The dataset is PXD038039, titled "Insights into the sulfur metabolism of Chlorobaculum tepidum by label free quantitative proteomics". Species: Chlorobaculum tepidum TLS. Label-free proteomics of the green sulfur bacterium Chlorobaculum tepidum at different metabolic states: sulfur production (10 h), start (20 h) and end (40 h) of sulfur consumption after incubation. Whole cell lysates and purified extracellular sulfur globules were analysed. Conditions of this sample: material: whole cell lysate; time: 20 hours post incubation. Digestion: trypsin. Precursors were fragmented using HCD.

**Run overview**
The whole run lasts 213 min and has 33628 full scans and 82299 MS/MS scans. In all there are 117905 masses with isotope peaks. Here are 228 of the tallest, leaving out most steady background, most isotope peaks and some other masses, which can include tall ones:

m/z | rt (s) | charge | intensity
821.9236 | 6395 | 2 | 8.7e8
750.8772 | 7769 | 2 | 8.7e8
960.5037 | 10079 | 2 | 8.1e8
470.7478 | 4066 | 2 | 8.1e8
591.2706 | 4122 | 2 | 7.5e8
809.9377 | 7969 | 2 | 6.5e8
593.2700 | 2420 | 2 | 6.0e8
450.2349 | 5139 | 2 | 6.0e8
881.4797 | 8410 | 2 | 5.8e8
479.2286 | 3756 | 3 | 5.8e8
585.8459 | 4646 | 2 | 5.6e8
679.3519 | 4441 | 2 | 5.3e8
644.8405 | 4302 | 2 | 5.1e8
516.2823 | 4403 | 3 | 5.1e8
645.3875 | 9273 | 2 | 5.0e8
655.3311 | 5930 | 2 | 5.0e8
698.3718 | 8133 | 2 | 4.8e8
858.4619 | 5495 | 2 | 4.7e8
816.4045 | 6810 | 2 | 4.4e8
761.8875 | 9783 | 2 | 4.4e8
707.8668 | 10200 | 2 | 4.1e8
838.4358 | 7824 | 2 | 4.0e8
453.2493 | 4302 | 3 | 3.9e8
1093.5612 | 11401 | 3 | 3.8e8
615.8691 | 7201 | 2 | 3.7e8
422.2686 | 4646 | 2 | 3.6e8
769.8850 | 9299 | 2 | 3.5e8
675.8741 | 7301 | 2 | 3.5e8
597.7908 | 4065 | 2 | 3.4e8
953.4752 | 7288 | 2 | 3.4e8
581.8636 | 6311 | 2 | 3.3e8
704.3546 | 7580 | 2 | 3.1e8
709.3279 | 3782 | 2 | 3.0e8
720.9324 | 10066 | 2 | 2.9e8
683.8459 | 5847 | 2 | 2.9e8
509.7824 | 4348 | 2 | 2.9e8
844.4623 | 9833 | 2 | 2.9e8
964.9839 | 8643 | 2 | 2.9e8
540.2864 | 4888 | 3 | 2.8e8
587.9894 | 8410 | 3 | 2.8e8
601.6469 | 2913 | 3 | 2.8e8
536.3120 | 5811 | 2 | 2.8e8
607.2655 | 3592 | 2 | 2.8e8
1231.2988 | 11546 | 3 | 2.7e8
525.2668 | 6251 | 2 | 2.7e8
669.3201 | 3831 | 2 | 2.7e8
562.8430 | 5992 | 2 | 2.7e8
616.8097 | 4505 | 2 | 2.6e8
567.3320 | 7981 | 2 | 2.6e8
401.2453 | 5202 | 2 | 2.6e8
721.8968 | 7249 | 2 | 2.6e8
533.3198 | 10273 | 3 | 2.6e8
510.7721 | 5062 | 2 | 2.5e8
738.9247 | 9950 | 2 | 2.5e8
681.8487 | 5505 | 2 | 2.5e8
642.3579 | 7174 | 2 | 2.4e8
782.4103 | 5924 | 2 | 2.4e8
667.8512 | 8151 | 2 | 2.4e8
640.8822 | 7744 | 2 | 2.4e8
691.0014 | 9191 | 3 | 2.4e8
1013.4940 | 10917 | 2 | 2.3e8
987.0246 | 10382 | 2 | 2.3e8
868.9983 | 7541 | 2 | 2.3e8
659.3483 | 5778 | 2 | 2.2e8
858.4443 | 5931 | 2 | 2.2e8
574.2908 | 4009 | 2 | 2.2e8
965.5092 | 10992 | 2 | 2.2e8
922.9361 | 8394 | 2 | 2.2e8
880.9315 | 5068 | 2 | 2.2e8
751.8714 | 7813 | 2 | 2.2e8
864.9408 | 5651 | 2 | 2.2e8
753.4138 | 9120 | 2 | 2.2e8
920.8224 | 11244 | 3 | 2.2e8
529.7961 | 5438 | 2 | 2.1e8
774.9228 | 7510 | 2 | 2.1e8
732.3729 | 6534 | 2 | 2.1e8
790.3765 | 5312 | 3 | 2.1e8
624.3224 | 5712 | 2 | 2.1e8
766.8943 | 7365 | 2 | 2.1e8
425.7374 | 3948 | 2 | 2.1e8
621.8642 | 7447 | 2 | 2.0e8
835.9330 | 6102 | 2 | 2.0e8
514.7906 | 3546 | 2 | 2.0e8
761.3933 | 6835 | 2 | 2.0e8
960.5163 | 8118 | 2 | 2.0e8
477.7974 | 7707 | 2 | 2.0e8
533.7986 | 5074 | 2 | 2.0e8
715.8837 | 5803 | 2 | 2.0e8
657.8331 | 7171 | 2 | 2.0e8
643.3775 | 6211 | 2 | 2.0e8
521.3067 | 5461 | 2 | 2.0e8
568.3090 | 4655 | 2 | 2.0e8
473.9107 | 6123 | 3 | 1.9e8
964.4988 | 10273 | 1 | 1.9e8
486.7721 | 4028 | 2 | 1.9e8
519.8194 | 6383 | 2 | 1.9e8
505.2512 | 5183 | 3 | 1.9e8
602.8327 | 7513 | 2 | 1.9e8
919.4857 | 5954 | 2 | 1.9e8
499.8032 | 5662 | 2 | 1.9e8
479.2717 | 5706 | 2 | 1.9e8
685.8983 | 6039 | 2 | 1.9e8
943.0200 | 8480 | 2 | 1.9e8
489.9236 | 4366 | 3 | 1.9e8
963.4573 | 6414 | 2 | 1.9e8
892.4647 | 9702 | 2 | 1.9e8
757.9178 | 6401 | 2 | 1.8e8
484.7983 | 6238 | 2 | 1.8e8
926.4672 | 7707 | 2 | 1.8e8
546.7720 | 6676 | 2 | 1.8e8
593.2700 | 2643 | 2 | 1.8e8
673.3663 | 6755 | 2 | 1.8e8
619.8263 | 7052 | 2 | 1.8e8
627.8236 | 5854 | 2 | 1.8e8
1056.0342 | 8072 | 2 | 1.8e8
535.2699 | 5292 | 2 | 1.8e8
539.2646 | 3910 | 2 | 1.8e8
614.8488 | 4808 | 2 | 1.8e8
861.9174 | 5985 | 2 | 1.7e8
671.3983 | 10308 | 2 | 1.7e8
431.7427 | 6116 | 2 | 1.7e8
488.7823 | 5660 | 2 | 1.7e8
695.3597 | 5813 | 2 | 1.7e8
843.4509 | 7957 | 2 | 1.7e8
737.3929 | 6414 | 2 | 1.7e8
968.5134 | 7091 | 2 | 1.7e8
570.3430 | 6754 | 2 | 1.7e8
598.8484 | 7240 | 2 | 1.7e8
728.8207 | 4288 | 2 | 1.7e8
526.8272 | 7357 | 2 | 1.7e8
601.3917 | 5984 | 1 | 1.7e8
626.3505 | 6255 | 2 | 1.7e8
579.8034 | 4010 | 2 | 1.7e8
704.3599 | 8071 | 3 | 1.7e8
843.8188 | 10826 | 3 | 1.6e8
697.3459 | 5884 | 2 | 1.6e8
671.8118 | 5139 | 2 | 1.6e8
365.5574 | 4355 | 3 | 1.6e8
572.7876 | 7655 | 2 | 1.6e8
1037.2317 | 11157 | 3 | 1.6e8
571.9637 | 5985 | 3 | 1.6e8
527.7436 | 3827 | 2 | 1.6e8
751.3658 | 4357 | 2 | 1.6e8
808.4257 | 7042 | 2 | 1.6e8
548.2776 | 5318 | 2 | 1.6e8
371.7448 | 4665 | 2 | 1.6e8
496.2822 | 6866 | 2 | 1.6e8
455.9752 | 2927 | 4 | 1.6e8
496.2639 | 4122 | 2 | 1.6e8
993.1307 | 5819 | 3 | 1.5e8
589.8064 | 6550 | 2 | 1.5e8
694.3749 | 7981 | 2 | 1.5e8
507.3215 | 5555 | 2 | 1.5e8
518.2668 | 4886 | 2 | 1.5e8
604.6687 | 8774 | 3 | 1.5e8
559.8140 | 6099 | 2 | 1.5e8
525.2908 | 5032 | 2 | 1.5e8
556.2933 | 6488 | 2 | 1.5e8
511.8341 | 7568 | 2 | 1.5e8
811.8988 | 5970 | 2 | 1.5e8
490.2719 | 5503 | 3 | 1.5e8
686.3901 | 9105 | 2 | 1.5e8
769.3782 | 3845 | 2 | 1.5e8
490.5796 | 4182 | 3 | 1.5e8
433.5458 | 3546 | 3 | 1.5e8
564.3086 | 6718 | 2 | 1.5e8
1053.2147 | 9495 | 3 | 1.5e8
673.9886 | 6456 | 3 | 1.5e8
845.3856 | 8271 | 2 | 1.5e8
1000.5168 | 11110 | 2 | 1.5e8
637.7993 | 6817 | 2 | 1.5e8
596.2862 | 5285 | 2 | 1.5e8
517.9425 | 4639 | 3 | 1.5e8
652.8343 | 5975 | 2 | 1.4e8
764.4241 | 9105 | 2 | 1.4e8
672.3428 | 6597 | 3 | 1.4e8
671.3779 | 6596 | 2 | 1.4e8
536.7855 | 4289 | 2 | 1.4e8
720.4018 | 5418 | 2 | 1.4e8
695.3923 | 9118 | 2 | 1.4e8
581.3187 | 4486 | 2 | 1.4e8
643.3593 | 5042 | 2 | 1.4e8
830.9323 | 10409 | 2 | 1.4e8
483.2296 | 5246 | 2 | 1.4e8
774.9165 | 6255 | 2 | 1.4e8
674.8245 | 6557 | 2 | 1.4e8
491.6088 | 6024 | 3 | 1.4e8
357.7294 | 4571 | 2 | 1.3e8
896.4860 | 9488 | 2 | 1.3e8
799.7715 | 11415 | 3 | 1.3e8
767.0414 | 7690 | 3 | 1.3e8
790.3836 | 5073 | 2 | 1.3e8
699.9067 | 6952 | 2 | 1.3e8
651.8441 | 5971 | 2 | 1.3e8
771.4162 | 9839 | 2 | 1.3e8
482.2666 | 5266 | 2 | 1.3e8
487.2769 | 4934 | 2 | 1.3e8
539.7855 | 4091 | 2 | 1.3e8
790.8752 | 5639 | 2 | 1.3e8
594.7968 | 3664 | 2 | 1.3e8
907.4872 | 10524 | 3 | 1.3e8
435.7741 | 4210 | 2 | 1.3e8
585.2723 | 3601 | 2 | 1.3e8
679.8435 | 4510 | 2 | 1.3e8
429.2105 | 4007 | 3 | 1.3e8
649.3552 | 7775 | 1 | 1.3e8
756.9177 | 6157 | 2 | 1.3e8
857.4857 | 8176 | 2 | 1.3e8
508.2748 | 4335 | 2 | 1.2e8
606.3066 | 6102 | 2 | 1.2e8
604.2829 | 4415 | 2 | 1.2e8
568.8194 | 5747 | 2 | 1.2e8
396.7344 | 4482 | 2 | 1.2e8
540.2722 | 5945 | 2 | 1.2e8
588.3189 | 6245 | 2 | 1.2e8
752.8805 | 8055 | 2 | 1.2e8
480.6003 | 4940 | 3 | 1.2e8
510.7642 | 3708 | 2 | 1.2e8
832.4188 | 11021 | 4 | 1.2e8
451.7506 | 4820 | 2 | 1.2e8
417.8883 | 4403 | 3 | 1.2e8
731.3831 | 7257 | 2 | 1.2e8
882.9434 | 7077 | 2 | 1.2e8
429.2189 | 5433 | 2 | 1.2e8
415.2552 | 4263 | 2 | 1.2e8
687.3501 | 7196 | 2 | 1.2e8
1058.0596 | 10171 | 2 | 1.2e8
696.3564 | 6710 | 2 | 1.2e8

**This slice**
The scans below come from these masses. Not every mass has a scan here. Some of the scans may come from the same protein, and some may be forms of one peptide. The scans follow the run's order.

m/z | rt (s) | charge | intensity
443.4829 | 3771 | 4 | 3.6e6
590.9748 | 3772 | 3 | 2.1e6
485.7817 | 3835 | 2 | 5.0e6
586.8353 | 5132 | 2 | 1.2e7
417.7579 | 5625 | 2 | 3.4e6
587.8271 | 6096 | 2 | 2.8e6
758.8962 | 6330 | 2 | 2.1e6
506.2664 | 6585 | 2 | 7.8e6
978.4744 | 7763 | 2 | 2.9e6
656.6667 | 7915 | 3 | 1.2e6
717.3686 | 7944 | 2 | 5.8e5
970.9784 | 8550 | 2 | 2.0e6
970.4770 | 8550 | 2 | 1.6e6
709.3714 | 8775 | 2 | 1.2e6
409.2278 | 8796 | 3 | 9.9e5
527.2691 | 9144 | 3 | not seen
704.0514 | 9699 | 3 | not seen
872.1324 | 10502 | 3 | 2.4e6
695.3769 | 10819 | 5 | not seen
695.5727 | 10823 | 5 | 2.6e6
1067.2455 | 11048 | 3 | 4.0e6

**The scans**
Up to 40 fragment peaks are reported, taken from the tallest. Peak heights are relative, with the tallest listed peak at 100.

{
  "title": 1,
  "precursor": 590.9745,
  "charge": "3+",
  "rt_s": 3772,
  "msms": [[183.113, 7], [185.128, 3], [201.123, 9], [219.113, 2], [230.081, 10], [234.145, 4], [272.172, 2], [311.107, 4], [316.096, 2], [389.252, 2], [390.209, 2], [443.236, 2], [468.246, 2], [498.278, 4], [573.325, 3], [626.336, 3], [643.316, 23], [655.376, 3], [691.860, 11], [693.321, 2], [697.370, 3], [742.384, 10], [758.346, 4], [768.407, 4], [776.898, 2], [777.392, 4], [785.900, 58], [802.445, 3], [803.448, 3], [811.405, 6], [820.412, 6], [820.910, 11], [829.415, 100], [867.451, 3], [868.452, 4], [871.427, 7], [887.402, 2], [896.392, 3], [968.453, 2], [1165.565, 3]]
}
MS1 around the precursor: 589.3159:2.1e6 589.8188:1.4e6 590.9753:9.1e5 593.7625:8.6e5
Proposed peptides:
- ISSTSIREEAAQSHVR (high)
Marked peaks:
m/z 183.113: b2-H2O
m/z 201.123: b2
m/z 498.278: y4
m/z 626.336: y5
m/z 691.860: y12^2
m/z 697.370: y6
m/z 742.384: y13^2
m/z 768.407: y7
m/z 776.898: y14-H2O^2
m/z 777.392: y14-NH3^2
m/z 785.900: y14^2
m/z 820.412: y15-H2O^2
m/z 820.910: y15-NH3^2
m/z 829.415: y15^2
m/z 1165.565: y10-NH3

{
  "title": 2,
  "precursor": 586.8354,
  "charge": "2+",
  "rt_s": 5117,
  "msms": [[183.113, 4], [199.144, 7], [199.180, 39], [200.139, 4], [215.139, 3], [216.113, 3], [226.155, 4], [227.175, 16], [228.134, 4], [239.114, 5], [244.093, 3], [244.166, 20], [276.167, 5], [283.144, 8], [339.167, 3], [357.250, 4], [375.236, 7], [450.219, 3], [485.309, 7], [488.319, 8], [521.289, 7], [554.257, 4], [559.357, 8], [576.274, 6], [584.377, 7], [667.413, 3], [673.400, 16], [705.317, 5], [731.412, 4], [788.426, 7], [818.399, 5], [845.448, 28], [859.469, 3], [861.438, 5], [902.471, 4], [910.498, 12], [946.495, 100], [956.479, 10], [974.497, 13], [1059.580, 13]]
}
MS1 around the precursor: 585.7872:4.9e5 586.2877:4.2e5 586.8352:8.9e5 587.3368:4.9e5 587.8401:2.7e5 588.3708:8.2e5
Proposed peptides:
- ILTGDNALVTR (high)
Marked peaks:
m/z 199.180: a2
m/z 215.139: internal-LT
m/z 227.175: b2
m/z 276.167: y2
m/z 375.236: y3
m/z 488.319: y4
m/z 521.289: y10-H2O^2
m/z 559.357: y5
m/z 673.400: y6
m/z 788.426: y7
m/z 845.448: y8
m/z 946.495: y9
m/z 1059.580: y10
Likely interfering peptide: VVDQM[+15.9949]VGALPK, 2+, precursor 586.82. Ions: b2 199.144, y2 244.166, y3 357.250, y5 485.309, y6 584.377, y7 731.412, y8 859.469, y9 974.497

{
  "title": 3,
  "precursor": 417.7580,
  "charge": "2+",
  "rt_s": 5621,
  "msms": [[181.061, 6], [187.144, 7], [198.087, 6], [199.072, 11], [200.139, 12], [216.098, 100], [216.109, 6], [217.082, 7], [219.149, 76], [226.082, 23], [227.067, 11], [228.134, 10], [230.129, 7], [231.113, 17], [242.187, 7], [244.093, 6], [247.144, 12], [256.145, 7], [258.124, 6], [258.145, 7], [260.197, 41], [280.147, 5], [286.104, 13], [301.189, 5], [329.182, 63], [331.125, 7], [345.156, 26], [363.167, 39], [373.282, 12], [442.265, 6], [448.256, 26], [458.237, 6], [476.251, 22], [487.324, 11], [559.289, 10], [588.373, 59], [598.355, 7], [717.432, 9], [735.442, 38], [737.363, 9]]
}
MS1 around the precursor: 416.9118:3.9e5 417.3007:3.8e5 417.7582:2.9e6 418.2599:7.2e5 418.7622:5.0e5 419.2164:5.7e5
Proposed peptides:
- VFTNIIK (high)
Marked peaks:
m/z 219.149: a2
m/z 242.187: y2-H2O
m/z 247.144: b2
m/z 260.197: y2
m/z 329.182: internal-TNI
m/z 345.156: internal-FTN-H2O
m/z 363.167: internal-FTN
m/z 373.282: y3
m/z 442.265: internal-TNII
m/z 476.251: internal-FTNI
m/z 487.324: y4
m/z 588.373: y5
m/z 717.432: y6-H2O
m/z 735.442: y6

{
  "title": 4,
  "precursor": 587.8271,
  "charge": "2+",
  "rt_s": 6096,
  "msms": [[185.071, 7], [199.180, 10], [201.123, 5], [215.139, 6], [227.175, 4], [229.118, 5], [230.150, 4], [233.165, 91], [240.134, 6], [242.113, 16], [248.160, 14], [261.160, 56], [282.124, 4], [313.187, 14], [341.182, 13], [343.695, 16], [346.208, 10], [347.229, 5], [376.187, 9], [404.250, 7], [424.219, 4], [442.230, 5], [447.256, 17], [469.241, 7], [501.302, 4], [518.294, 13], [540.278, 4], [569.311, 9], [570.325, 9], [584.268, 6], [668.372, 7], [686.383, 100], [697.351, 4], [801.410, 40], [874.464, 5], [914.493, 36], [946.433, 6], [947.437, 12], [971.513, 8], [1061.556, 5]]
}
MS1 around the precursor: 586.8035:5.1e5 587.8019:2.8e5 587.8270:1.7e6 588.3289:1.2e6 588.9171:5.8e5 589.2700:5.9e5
Proposed peptides:
- LFIDPAATGAAK (high)
Marked peaks:
m/z 201.123: y2-NH3
m/z 229.118: internal-ID
m/z 233.165: a2
m/z 240.134: internal-PAA
m/z 261.160: b2
m/z 341.182: internal-PAAT
m/z 343.695: y8^2
m/z 346.208: y4
m/z 376.187: internal-FID
m/z 447.256: y5
m/z 469.241: internal-PAATGA
m/z 518.294: y6
m/z 668.372: y8-H2O
m/z 686.383: y8
m/z 801.410: y9
m/z 914.493: y10
m/z 1061.556: y11

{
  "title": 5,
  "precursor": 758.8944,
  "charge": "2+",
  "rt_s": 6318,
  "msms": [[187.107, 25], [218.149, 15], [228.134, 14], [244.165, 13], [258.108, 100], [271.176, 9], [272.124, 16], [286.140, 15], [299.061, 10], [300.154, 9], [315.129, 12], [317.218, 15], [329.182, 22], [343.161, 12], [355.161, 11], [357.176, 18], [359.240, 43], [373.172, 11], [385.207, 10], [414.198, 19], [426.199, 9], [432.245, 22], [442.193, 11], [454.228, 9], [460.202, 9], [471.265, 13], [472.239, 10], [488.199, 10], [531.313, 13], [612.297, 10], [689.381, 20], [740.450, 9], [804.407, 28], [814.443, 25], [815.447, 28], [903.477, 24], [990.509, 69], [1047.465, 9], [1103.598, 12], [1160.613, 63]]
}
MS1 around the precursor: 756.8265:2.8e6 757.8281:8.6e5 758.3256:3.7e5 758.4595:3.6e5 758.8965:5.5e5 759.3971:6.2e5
Proposed peptides:
- AADVGISVDSAVDVAK (high)
Marked peaks:
m/z 187.107: internal-SV
m/z 218.149: y2
m/z 258.108: b3
m/z 272.124: internal-DVG
m/z 286.140: internal-ADV
m/z 317.218: y3
m/z 329.182: a4
m/z 343.161: internal-ADVG
m/z 357.176: b4
m/z 373.172: internal-VDSA
m/z 385.207: internal-DVGI
m/z 414.198: b5
m/z 432.245: y4
m/z 531.313: y5
m/z 689.381: y7
m/z 804.407: y8
m/z 903.477: y9
m/z 990.509: y10
m/z 1103.598: y11
m/z 1160.613: y12

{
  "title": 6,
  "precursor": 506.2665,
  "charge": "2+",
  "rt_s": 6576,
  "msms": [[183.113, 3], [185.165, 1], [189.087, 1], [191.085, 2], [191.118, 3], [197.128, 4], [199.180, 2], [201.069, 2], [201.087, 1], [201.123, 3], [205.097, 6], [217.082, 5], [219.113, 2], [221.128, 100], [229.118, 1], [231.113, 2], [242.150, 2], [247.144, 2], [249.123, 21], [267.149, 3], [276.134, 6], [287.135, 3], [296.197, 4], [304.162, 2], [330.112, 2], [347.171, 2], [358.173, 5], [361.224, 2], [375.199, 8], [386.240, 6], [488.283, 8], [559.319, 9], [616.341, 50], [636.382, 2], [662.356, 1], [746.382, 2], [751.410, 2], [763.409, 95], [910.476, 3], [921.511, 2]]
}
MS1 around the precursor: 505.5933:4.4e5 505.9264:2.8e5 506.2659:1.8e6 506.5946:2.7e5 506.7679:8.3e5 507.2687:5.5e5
Proposed peptides:
- TFFGAIAER (high)
Marked peaks:
m/z 201.087: internal-AE
m/z 205.097: internal-FG
m/z 221.128: a2
m/z 231.113: b2-H2O
m/z 242.150: internal-GAI
m/z 249.123: b2
m/z 276.134: internal-FGA
m/z 287.135: y2-NH3
m/z 304.162: y2
m/z 358.173: y3-NH3
m/z 375.199: y3
m/z 488.283: y4
m/z 559.319: y5
m/z 616.341: y6
m/z 746.382: y7-NH3
m/z 763.409: y7
m/z 910.476: y8
Likely interfering peptide: MSEVFAVDIHPAAK, 3+, precursor 505.59. Ions: y4 386.240, y6 636.382, y7 751.410, y9 921.511

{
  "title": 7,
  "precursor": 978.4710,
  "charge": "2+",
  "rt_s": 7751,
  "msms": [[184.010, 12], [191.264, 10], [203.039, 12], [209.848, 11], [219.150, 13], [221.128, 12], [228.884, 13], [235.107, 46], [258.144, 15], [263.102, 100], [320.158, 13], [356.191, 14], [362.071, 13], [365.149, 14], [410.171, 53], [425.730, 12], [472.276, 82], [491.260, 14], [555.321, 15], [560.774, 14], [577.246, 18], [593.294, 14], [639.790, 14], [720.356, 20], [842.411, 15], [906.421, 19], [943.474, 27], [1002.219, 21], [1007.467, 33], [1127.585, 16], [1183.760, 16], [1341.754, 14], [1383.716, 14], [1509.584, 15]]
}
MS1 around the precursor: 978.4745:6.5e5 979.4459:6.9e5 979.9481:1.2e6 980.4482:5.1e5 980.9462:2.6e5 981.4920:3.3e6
Proposed peptides:
- DFFVGQAALTGETM[+15.9949]PVEK (fairly high)
Marked peaks:
m/z 235.107: a2
m/z 258.144: y2-H2O
m/z 263.102: b2
m/z 356.191: internal-VGQA
m/z 410.171: b3
m/z 472.276: y4
m/z 560.774: y10^2
m/z 720.356: y6
m/z 906.421: y8
m/z 943.474: y9-CH4SO
m/z 1007.467: y9
m/z 1127.585: y11-CH4SO
m/z 1383.716: y14-CH4SO

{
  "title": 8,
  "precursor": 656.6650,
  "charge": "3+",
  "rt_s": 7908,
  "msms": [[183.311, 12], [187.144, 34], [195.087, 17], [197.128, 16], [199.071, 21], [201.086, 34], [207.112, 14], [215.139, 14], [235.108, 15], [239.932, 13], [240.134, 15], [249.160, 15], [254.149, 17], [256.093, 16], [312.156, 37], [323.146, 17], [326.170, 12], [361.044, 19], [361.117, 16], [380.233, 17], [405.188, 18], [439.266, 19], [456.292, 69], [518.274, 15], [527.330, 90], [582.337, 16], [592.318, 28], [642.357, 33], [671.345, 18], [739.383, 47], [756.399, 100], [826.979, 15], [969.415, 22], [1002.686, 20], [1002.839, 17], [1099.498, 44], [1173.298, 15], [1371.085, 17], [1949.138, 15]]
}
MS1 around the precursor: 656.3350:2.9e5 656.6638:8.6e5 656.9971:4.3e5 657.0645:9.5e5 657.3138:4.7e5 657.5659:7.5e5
Proposed peptides:
- QGHVIGFMGDGINDAPALR (fairly high)
Marked peaks:
m/z 195.087: internal-GH
m/z 240.134: internal-APA
m/z 323.146: b3
m/z 361.117: internal-MGDG
m/z 405.188: b4-NH3
m/z 439.266: y4-NH3
m/z 456.292: y4
m/z 518.274: b5-NH3
m/z 527.330: y5
m/z 592.318: b6
m/z 642.357: y6
m/z 739.383: b7
m/z 756.399: y7
m/z 1099.498: b11

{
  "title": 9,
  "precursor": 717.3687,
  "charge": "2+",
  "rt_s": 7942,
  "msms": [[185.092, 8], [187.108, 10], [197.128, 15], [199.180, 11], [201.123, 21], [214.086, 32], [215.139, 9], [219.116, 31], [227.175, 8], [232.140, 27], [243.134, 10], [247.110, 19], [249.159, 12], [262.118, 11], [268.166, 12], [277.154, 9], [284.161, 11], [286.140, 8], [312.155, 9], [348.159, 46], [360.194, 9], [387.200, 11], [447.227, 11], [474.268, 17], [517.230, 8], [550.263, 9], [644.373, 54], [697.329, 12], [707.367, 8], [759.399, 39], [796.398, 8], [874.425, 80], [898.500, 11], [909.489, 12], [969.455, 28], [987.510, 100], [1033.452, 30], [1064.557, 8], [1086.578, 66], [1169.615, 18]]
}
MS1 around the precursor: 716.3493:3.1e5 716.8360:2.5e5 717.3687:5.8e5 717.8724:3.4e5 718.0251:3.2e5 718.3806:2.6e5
Proposed peptides:
- SLM[+15.9949]VLDDGILEGR (high)
Marked peaks:
m/z 199.180: internal-IL-CO
m/z 201.123: b2
m/z 215.139: internal-LE-CO
m/z 219.116: internal-M[+15.9949]V-CO
m/z 227.175: internal-IL
m/z 232.140: y2
m/z 243.134: internal-LE
m/z 247.110: internal-M[+15.9949]V
m/z 284.161: b3-CH4SO
m/z 286.140: internal-DGI
m/z 348.159: b3
m/z 360.194: internal-LM[+15.9949]V
m/z 447.227: b4
m/z 474.268: y4
m/z 644.373: y6
m/z 759.399: y7
m/z 874.425: y8
m/z 987.510: y9
m/z 1086.578: y10
m/z 1169.615: y11-CH4SO
Likely interfering peptide: FM[+15.9949]SVGEKVDDLDVFYPDR, 3+, precursor 716.67. Ions: y3 387.200, y4 550.263, y5 697.329, y6 796.398

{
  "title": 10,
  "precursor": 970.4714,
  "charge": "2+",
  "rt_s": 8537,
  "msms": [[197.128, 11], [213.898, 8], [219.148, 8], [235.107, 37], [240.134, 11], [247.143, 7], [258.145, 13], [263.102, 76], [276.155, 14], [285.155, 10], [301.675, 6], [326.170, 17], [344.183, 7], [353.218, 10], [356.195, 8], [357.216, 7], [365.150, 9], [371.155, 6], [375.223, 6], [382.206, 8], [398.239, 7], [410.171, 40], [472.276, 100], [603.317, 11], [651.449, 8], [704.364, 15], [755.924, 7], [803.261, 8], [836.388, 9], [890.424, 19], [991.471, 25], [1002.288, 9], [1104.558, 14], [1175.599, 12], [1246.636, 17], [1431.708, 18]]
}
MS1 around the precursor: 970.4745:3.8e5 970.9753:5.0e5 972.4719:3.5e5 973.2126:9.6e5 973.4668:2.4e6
Relative to scan 7, the neutral mass is about 16.00 Da lighter. Shared peaks include scan 7's b2, b3 and y4. Shifted by that mass: scan 7's y6 to 704.364, y8 to 890.424, y9 to 991.471.
Proposed peptides:
- DFFVGQAALTGETMPVEK (fairly high)
Marked peaks:
m/z 197.128: internal-PV
m/z 219.148: internal-FV-CO
m/z 235.107: a2
m/z 247.143: internal-FV
m/z 258.145: y2-H2O
m/z 263.102: b2
m/z 276.155: y2
m/z 285.155: internal-VGQ
m/z 326.170: internal-PVE
m/z 356.195: internal-VGQA
m/z 357.216: y3-H2O
m/z 375.223: y3
m/z 410.171: b3
m/z 472.276: y4
m/z 603.317: y5
m/z 704.364: y6
m/z 836.388: b8
m/z 890.424: y8
m/z 991.471: y9
m/z 1104.558: y10
m/z 1175.599: y11
m/z 1246.636: y12
m/z 1431.708: y14

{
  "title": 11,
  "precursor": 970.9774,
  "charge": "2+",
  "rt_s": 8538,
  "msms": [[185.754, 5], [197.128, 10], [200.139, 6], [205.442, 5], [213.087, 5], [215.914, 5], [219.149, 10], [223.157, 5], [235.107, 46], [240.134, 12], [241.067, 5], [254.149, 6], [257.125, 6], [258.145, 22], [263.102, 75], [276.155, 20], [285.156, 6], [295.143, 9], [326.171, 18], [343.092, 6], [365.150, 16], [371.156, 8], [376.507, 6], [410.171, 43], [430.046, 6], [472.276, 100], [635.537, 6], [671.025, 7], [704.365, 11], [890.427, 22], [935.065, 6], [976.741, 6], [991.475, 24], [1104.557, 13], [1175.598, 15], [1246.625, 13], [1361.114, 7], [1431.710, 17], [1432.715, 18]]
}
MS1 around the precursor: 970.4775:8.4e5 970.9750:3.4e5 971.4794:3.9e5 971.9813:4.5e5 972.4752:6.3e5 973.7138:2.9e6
Proposed peptides:
- DFFVGQAALTGETMPVEK selected as M+1 (high)
Marked peaks:
m/z 197.128: internal-PV
m/z 235.107: a2
m/z 257.125: internal-GQA
m/z 258.145: y2-H2O
m/z 263.102: b2
m/z 276.155: y2
m/z 285.156: internal-VGQ
m/z 295.143: internal-FF
m/z 326.171: internal-PVE
m/z 410.171: b3
m/z 472.276: y4
m/z 704.365: y6
m/z 890.427: y8
m/z 991.475: y9
m/z 1104.557: y10
m/z 1175.598: y11
m/z 1246.625: y12
m/z 1431.710: y14
m/z 1432.715: y14 isotope

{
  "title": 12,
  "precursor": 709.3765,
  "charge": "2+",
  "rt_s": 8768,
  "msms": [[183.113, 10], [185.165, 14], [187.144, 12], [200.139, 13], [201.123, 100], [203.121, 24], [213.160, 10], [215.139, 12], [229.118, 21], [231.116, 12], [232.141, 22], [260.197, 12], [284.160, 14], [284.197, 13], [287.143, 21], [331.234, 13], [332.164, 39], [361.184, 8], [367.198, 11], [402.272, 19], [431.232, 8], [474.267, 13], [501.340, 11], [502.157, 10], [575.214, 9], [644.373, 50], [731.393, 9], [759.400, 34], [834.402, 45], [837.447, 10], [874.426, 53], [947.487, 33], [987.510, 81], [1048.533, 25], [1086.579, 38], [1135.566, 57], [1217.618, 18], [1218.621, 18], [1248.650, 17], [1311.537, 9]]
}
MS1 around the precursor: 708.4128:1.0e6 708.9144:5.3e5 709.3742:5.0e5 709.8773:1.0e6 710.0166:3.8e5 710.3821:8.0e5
Compared with scan 9, this peptide measures about 15.98 Da lighter. The peaks in common include that scan's b2, y2, y4, y6, y7, y8, y9 and y10. Shifted by that mass: scan 9's b4 to 431.232.
Proposed peptides:
- SLMVLDDGILEGR (fairly high)
Marked peaks:
m/z 183.113: b2-H2O
m/z 185.165: internal-VL-CO
m/z 201.123: b2
m/z 203.121: internal-MV-CO
m/z 213.160: internal-VL
m/z 229.118: internal-LD
m/z 231.116: internal-MV
m/z 232.141: y2
m/z 284.197: internal-GIL
m/z 332.164: b3
m/z 361.184: y3
m/z 431.232: b4
m/z 474.267: y4
m/z 644.373: y6
m/z 759.400: y7
m/z 874.426: y8
m/z 987.510: y9
m/z 1086.579: y10
m/z 1217.618: y11
m/z 1218.621: y11 isotope

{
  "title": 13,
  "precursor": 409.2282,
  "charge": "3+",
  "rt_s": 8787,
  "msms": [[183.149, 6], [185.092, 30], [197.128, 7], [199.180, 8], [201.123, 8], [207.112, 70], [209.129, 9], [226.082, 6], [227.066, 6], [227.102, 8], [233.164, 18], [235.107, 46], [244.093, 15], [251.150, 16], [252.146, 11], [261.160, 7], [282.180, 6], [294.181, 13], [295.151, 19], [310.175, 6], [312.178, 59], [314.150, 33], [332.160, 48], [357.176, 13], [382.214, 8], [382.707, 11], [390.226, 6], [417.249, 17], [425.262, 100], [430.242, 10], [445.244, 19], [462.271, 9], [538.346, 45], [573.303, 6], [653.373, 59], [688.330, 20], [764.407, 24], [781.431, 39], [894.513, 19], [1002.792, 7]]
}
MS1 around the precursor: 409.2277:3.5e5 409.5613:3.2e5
Proposed peptides:
- PSFLQDILHR (high)
Marked peaks:
m/z 185.092: b2
m/z 207.112: internal-SF-CO
m/z 233.164: internal-FL-CO
m/z 235.107: internal-SF
m/z 244.093: internal-QD
m/z 251.150: internal-LH
m/z 261.160: internal-FL
m/z 295.151: y2-NH3
m/z 312.178: y2
m/z 314.150: b3-H2O
m/z 332.160: b3
m/z 357.176: internal-LQD
m/z 382.214: y6-H2O^2
m/z 382.707: y6-NH3^2
m/z 417.249: a4
m/z 425.262: y3
m/z 445.244: b4
m/z 538.346: y4
m/z 573.303: b5
m/z 653.373: y5
m/z 688.330: b6
m/z 764.407: y6-NH3
m/z 781.431: y6
m/z 894.513: y7

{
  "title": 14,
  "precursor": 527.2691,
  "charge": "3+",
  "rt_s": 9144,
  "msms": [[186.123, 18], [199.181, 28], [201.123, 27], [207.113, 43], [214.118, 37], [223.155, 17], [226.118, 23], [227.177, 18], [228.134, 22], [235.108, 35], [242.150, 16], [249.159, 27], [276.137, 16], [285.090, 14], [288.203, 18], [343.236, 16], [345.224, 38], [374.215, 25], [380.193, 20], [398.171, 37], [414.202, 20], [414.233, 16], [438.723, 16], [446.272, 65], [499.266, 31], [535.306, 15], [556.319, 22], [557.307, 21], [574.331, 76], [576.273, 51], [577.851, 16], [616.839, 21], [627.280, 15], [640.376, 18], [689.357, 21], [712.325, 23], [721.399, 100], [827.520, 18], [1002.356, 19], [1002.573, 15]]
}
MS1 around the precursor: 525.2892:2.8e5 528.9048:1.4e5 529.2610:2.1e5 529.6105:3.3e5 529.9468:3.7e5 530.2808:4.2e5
Proposed peptides:
- YAYLNSFFQTGLR (high)
Marked peaks:
m/z 207.113: a2
m/z 228.134: internal-LN
m/z 235.108: b2
m/z 276.137: internal-FQ
m/z 288.203: y2
m/z 345.224: y3
m/z 398.171: b3
m/z 446.272: y4
m/z 556.319: y5-H2O
m/z 557.307: y5-NH3
m/z 574.331: y5
m/z 712.325: b6
m/z 721.399: y6

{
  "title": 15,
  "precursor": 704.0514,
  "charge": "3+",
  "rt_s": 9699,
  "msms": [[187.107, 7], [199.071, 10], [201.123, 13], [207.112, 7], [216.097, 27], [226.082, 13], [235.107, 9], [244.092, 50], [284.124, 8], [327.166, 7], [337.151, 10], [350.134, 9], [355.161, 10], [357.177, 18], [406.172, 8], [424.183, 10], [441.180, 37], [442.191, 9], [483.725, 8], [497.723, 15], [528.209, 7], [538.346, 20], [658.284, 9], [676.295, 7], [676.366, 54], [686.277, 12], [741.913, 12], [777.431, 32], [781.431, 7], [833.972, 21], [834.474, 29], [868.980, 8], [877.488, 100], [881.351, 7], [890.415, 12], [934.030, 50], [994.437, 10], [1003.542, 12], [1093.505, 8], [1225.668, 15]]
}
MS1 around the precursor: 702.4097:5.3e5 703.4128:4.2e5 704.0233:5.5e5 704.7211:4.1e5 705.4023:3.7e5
Proposed peptides:
- NEISLATRPSFLQDILHR (fairly high)
Marked peaks:
m/z 201.123: internal-IS
m/z 207.112: internal-SF-CO
m/z 216.097: a2
m/z 226.082: b2-H2O
m/z 235.107: internal-SF
m/z 244.092: b2
m/z 357.177: b3
m/z 538.346: y4
m/z 741.913: y12^2
m/z 777.431: y13^2
m/z 781.431: y6
m/z 833.972: y14^2
m/z 834.474: y14^2 isotope
m/z 868.980: y15-NH3^2
m/z 877.488: y15^2
m/z 934.030: y16^2
m/z 1225.668: y10
Likely interfering peptide: HENHTFDLVILDPPSFTK, 3+, precursor 704.02. Ions: y6 676.366, b7 881.351, b8 994.437, b9 1093.505

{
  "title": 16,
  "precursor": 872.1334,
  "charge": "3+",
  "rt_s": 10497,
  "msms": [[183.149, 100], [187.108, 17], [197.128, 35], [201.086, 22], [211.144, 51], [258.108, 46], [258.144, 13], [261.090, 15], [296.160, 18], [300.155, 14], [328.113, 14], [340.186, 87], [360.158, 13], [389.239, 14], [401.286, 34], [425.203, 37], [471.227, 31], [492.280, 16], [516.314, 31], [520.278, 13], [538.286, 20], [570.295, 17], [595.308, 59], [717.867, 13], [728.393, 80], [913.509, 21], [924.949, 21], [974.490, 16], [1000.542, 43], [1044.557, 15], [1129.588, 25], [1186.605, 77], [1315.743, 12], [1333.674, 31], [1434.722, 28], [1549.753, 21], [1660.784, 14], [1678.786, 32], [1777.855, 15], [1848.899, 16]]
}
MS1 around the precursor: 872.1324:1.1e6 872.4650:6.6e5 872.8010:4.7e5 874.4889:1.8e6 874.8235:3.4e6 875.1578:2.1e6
Proposed peptides:
- AADVGISVDSAVDVAKESADIVLLEK (low)
Marked peaks:
m/z 258.108: b3
m/z 258.144: y2-H2O
m/z 389.239: y3
m/z 1044.557: y20^2
m/z 1315.743: y12

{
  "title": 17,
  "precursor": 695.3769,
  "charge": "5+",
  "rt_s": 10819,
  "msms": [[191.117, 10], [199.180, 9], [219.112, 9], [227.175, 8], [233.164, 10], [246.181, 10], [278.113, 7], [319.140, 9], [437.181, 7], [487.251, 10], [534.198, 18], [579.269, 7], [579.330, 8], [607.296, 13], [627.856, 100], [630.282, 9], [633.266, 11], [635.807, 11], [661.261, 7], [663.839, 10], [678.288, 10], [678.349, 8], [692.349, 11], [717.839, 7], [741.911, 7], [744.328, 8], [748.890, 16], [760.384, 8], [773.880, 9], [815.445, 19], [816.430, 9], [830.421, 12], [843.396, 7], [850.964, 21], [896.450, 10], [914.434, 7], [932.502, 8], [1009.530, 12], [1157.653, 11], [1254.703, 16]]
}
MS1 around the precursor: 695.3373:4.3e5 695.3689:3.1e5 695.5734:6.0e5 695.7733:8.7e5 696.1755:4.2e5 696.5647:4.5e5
Proposed peptides:
- FTHDDEKNLILLGYIAFLDPPKDSTAQALVK (fairly high)
Marked peaks:
m/z 191.117: internal-AF-CO
m/z 199.180: internal-LI-CO
m/z 219.112: internal-AF
m/z 227.175: internal-LI
m/z 246.181: y2
m/z 579.330: y11^2
m/z 607.296: b10^2
m/z 627.856: y12^2
m/z 663.839: b11^2
m/z 741.911: y14^2
m/z 748.890: b13^2
m/z 815.445: y15^2
m/z 830.421: b14^2
m/z 850.964: y16^2
m/z 932.502: y9
m/z 1157.653: y11
m/z 1254.703: y12

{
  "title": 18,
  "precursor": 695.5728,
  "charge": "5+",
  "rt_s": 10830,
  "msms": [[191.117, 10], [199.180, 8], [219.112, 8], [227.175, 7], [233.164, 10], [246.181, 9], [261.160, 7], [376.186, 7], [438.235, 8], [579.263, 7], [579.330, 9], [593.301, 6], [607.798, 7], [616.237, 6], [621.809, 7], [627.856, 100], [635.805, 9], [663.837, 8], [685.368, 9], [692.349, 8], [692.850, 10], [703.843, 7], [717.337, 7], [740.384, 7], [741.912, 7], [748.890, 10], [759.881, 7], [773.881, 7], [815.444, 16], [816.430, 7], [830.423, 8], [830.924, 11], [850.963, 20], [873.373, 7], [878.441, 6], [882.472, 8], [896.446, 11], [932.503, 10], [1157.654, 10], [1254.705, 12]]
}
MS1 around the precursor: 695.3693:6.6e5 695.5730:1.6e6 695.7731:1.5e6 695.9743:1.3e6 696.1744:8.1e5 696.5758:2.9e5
Proposed peptides:
- FTHDDEKNLILLGYIAFLDPPKDSTAQALVK selected as M+1 (fairly high)
Marked peaks:
m/z 191.117: internal-AF-CO
m/z 199.180: internal-LI-CO
m/z 219.112: internal-AF
m/z 227.175: internal-LI
m/z 233.164: internal-FL-CO
m/z 246.181: y2
m/z 261.160: internal-FL
m/z 376.186: internal-FLD
m/z 438.235: internal-DPPK
m/z 579.330: y11^2
m/z 616.237: b5
m/z 627.856: y12^2
m/z 663.837: b11^2
m/z 685.368: y13^2
m/z 740.384: b19^3
m/z 741.912: y14^2
m/z 748.890: b13^2
m/z 815.444: y15^2
m/z 830.423: b14^2
m/z 830.924: b14^2 isotope
m/z 850.963: y16^2
m/z 873.373: b7
m/z 932.503: y9
m/z 1157.654: y11
m/z 1254.705: y12

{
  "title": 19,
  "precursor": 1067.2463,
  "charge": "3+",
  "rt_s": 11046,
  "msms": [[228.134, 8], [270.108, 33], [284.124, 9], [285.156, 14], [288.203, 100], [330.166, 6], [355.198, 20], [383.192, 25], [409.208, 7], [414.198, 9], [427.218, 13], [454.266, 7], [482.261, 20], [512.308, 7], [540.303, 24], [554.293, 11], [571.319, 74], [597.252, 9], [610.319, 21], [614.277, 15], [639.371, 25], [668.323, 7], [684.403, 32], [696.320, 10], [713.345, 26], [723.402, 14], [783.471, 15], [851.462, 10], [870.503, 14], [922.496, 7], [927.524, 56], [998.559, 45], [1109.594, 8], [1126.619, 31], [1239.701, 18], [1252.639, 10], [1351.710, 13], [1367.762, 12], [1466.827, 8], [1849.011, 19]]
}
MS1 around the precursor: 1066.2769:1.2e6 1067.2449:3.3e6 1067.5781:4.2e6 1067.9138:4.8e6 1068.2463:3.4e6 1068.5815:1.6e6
Proposed peptides:
- NGLEAEVPLSELVPGDIVQLQAGSVIPADLR (high)
Marked peaks:
m/z 228.134: internal-VQ
m/z 270.108: internal-PGD
m/z 284.124: internal-PAD
m/z 285.156: b3
m/z 288.203: y2
m/z 330.166: internal-LSE
m/z 383.192: internal-PGDI
m/z 414.198: b4
m/z 427.218: internal-PLSE
m/z 482.261: internal-PGDIV
m/z 540.303: internal-PLSEL
m/z 554.293: y5-NH3
m/z 571.319: y5
m/z 597.252: b6-NH3
m/z 610.319: internal-PGDIVQ
m/z 614.277: b6
m/z 639.371: internal-PLSELV
m/z 684.403: y6
m/z 696.320: b7-NH3
m/z 713.345: b7
m/z 783.471: y7
m/z 870.503: y8
m/z 927.524: y9
m/z 998.559: y10
m/z 1109.594: y11-NH3
m/z 1126.619: y11
m/z 1239.701: y12
m/z 1252.639: b12
m/z 1351.710: b13
m/z 1367.762: y13
m/z 1466.827: y14
m/z 1849.011: y18

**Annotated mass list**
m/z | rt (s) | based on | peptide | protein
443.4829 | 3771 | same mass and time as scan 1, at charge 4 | ISSTSIREEAAQSHVR | mgt
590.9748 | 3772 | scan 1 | ISSTSIREEAAQSHVR | mgt
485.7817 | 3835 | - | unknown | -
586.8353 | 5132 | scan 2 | ILTGDNALVTR | mgt
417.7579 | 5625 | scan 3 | VFTNIIK | mgt
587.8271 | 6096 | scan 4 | LFIDPAATGAAK | mgt
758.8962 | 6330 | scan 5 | AADVGISVDSAVDVAK | mgt
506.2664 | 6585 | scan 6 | TFFGAIAER | mgt
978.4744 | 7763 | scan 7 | DFFVGQAALTGETM[+15.9949]PVEK | mgt
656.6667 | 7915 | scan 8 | QGHVIGFMGDGINDAPALR | mgt
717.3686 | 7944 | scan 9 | SLM[+15.9949]VLDDGILEGR | mgt
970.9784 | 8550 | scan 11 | DFFVGQAALTGETMPVEK selected as M+1 | mgt
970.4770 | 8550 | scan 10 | DFFVGQAALTGETMPVEK | mgt
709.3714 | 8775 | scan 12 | SLMVLDDGILEGR | mgt
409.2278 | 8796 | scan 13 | PSFLQDILHR | mgt
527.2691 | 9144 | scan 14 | YAYLNSFFQTGLR | mgt
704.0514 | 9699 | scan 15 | NEISLATRPSFLQDILHR | mgt
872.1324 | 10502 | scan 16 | AADVGISVDSAVDVAKESADIVLLEK (uncertain) | mgt, if the peptide is right
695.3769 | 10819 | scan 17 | FTHDDEKNLILLGYIAFLDPPKDSTAQALVK | mgt
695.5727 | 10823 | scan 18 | FTHDDEKNLILLGYIAFLDPPKDSTAQALVK selected as M+1 | mgt
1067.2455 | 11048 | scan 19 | NGLEAEVPLSELVPGDIVQLQAGSVIPADLR | mgt

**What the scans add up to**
- Scans 1, 2, 3, 4, 5, 6, 7, 8, 9, 10, 11, 12, 13, 14, 15, 17, 18 and 19: 14 peptides of Magnesium-transporting ATPase, P-type 1 (mgt, Q8KEQ5). These scans cover residues 9-24, 68-85, 151-181, 187-204, 245-253, 384-396, 504-534, 544-554, 609-643, 654-666, 668-674 and 772-783 of its 886 residues. Scan 16 may belong here too.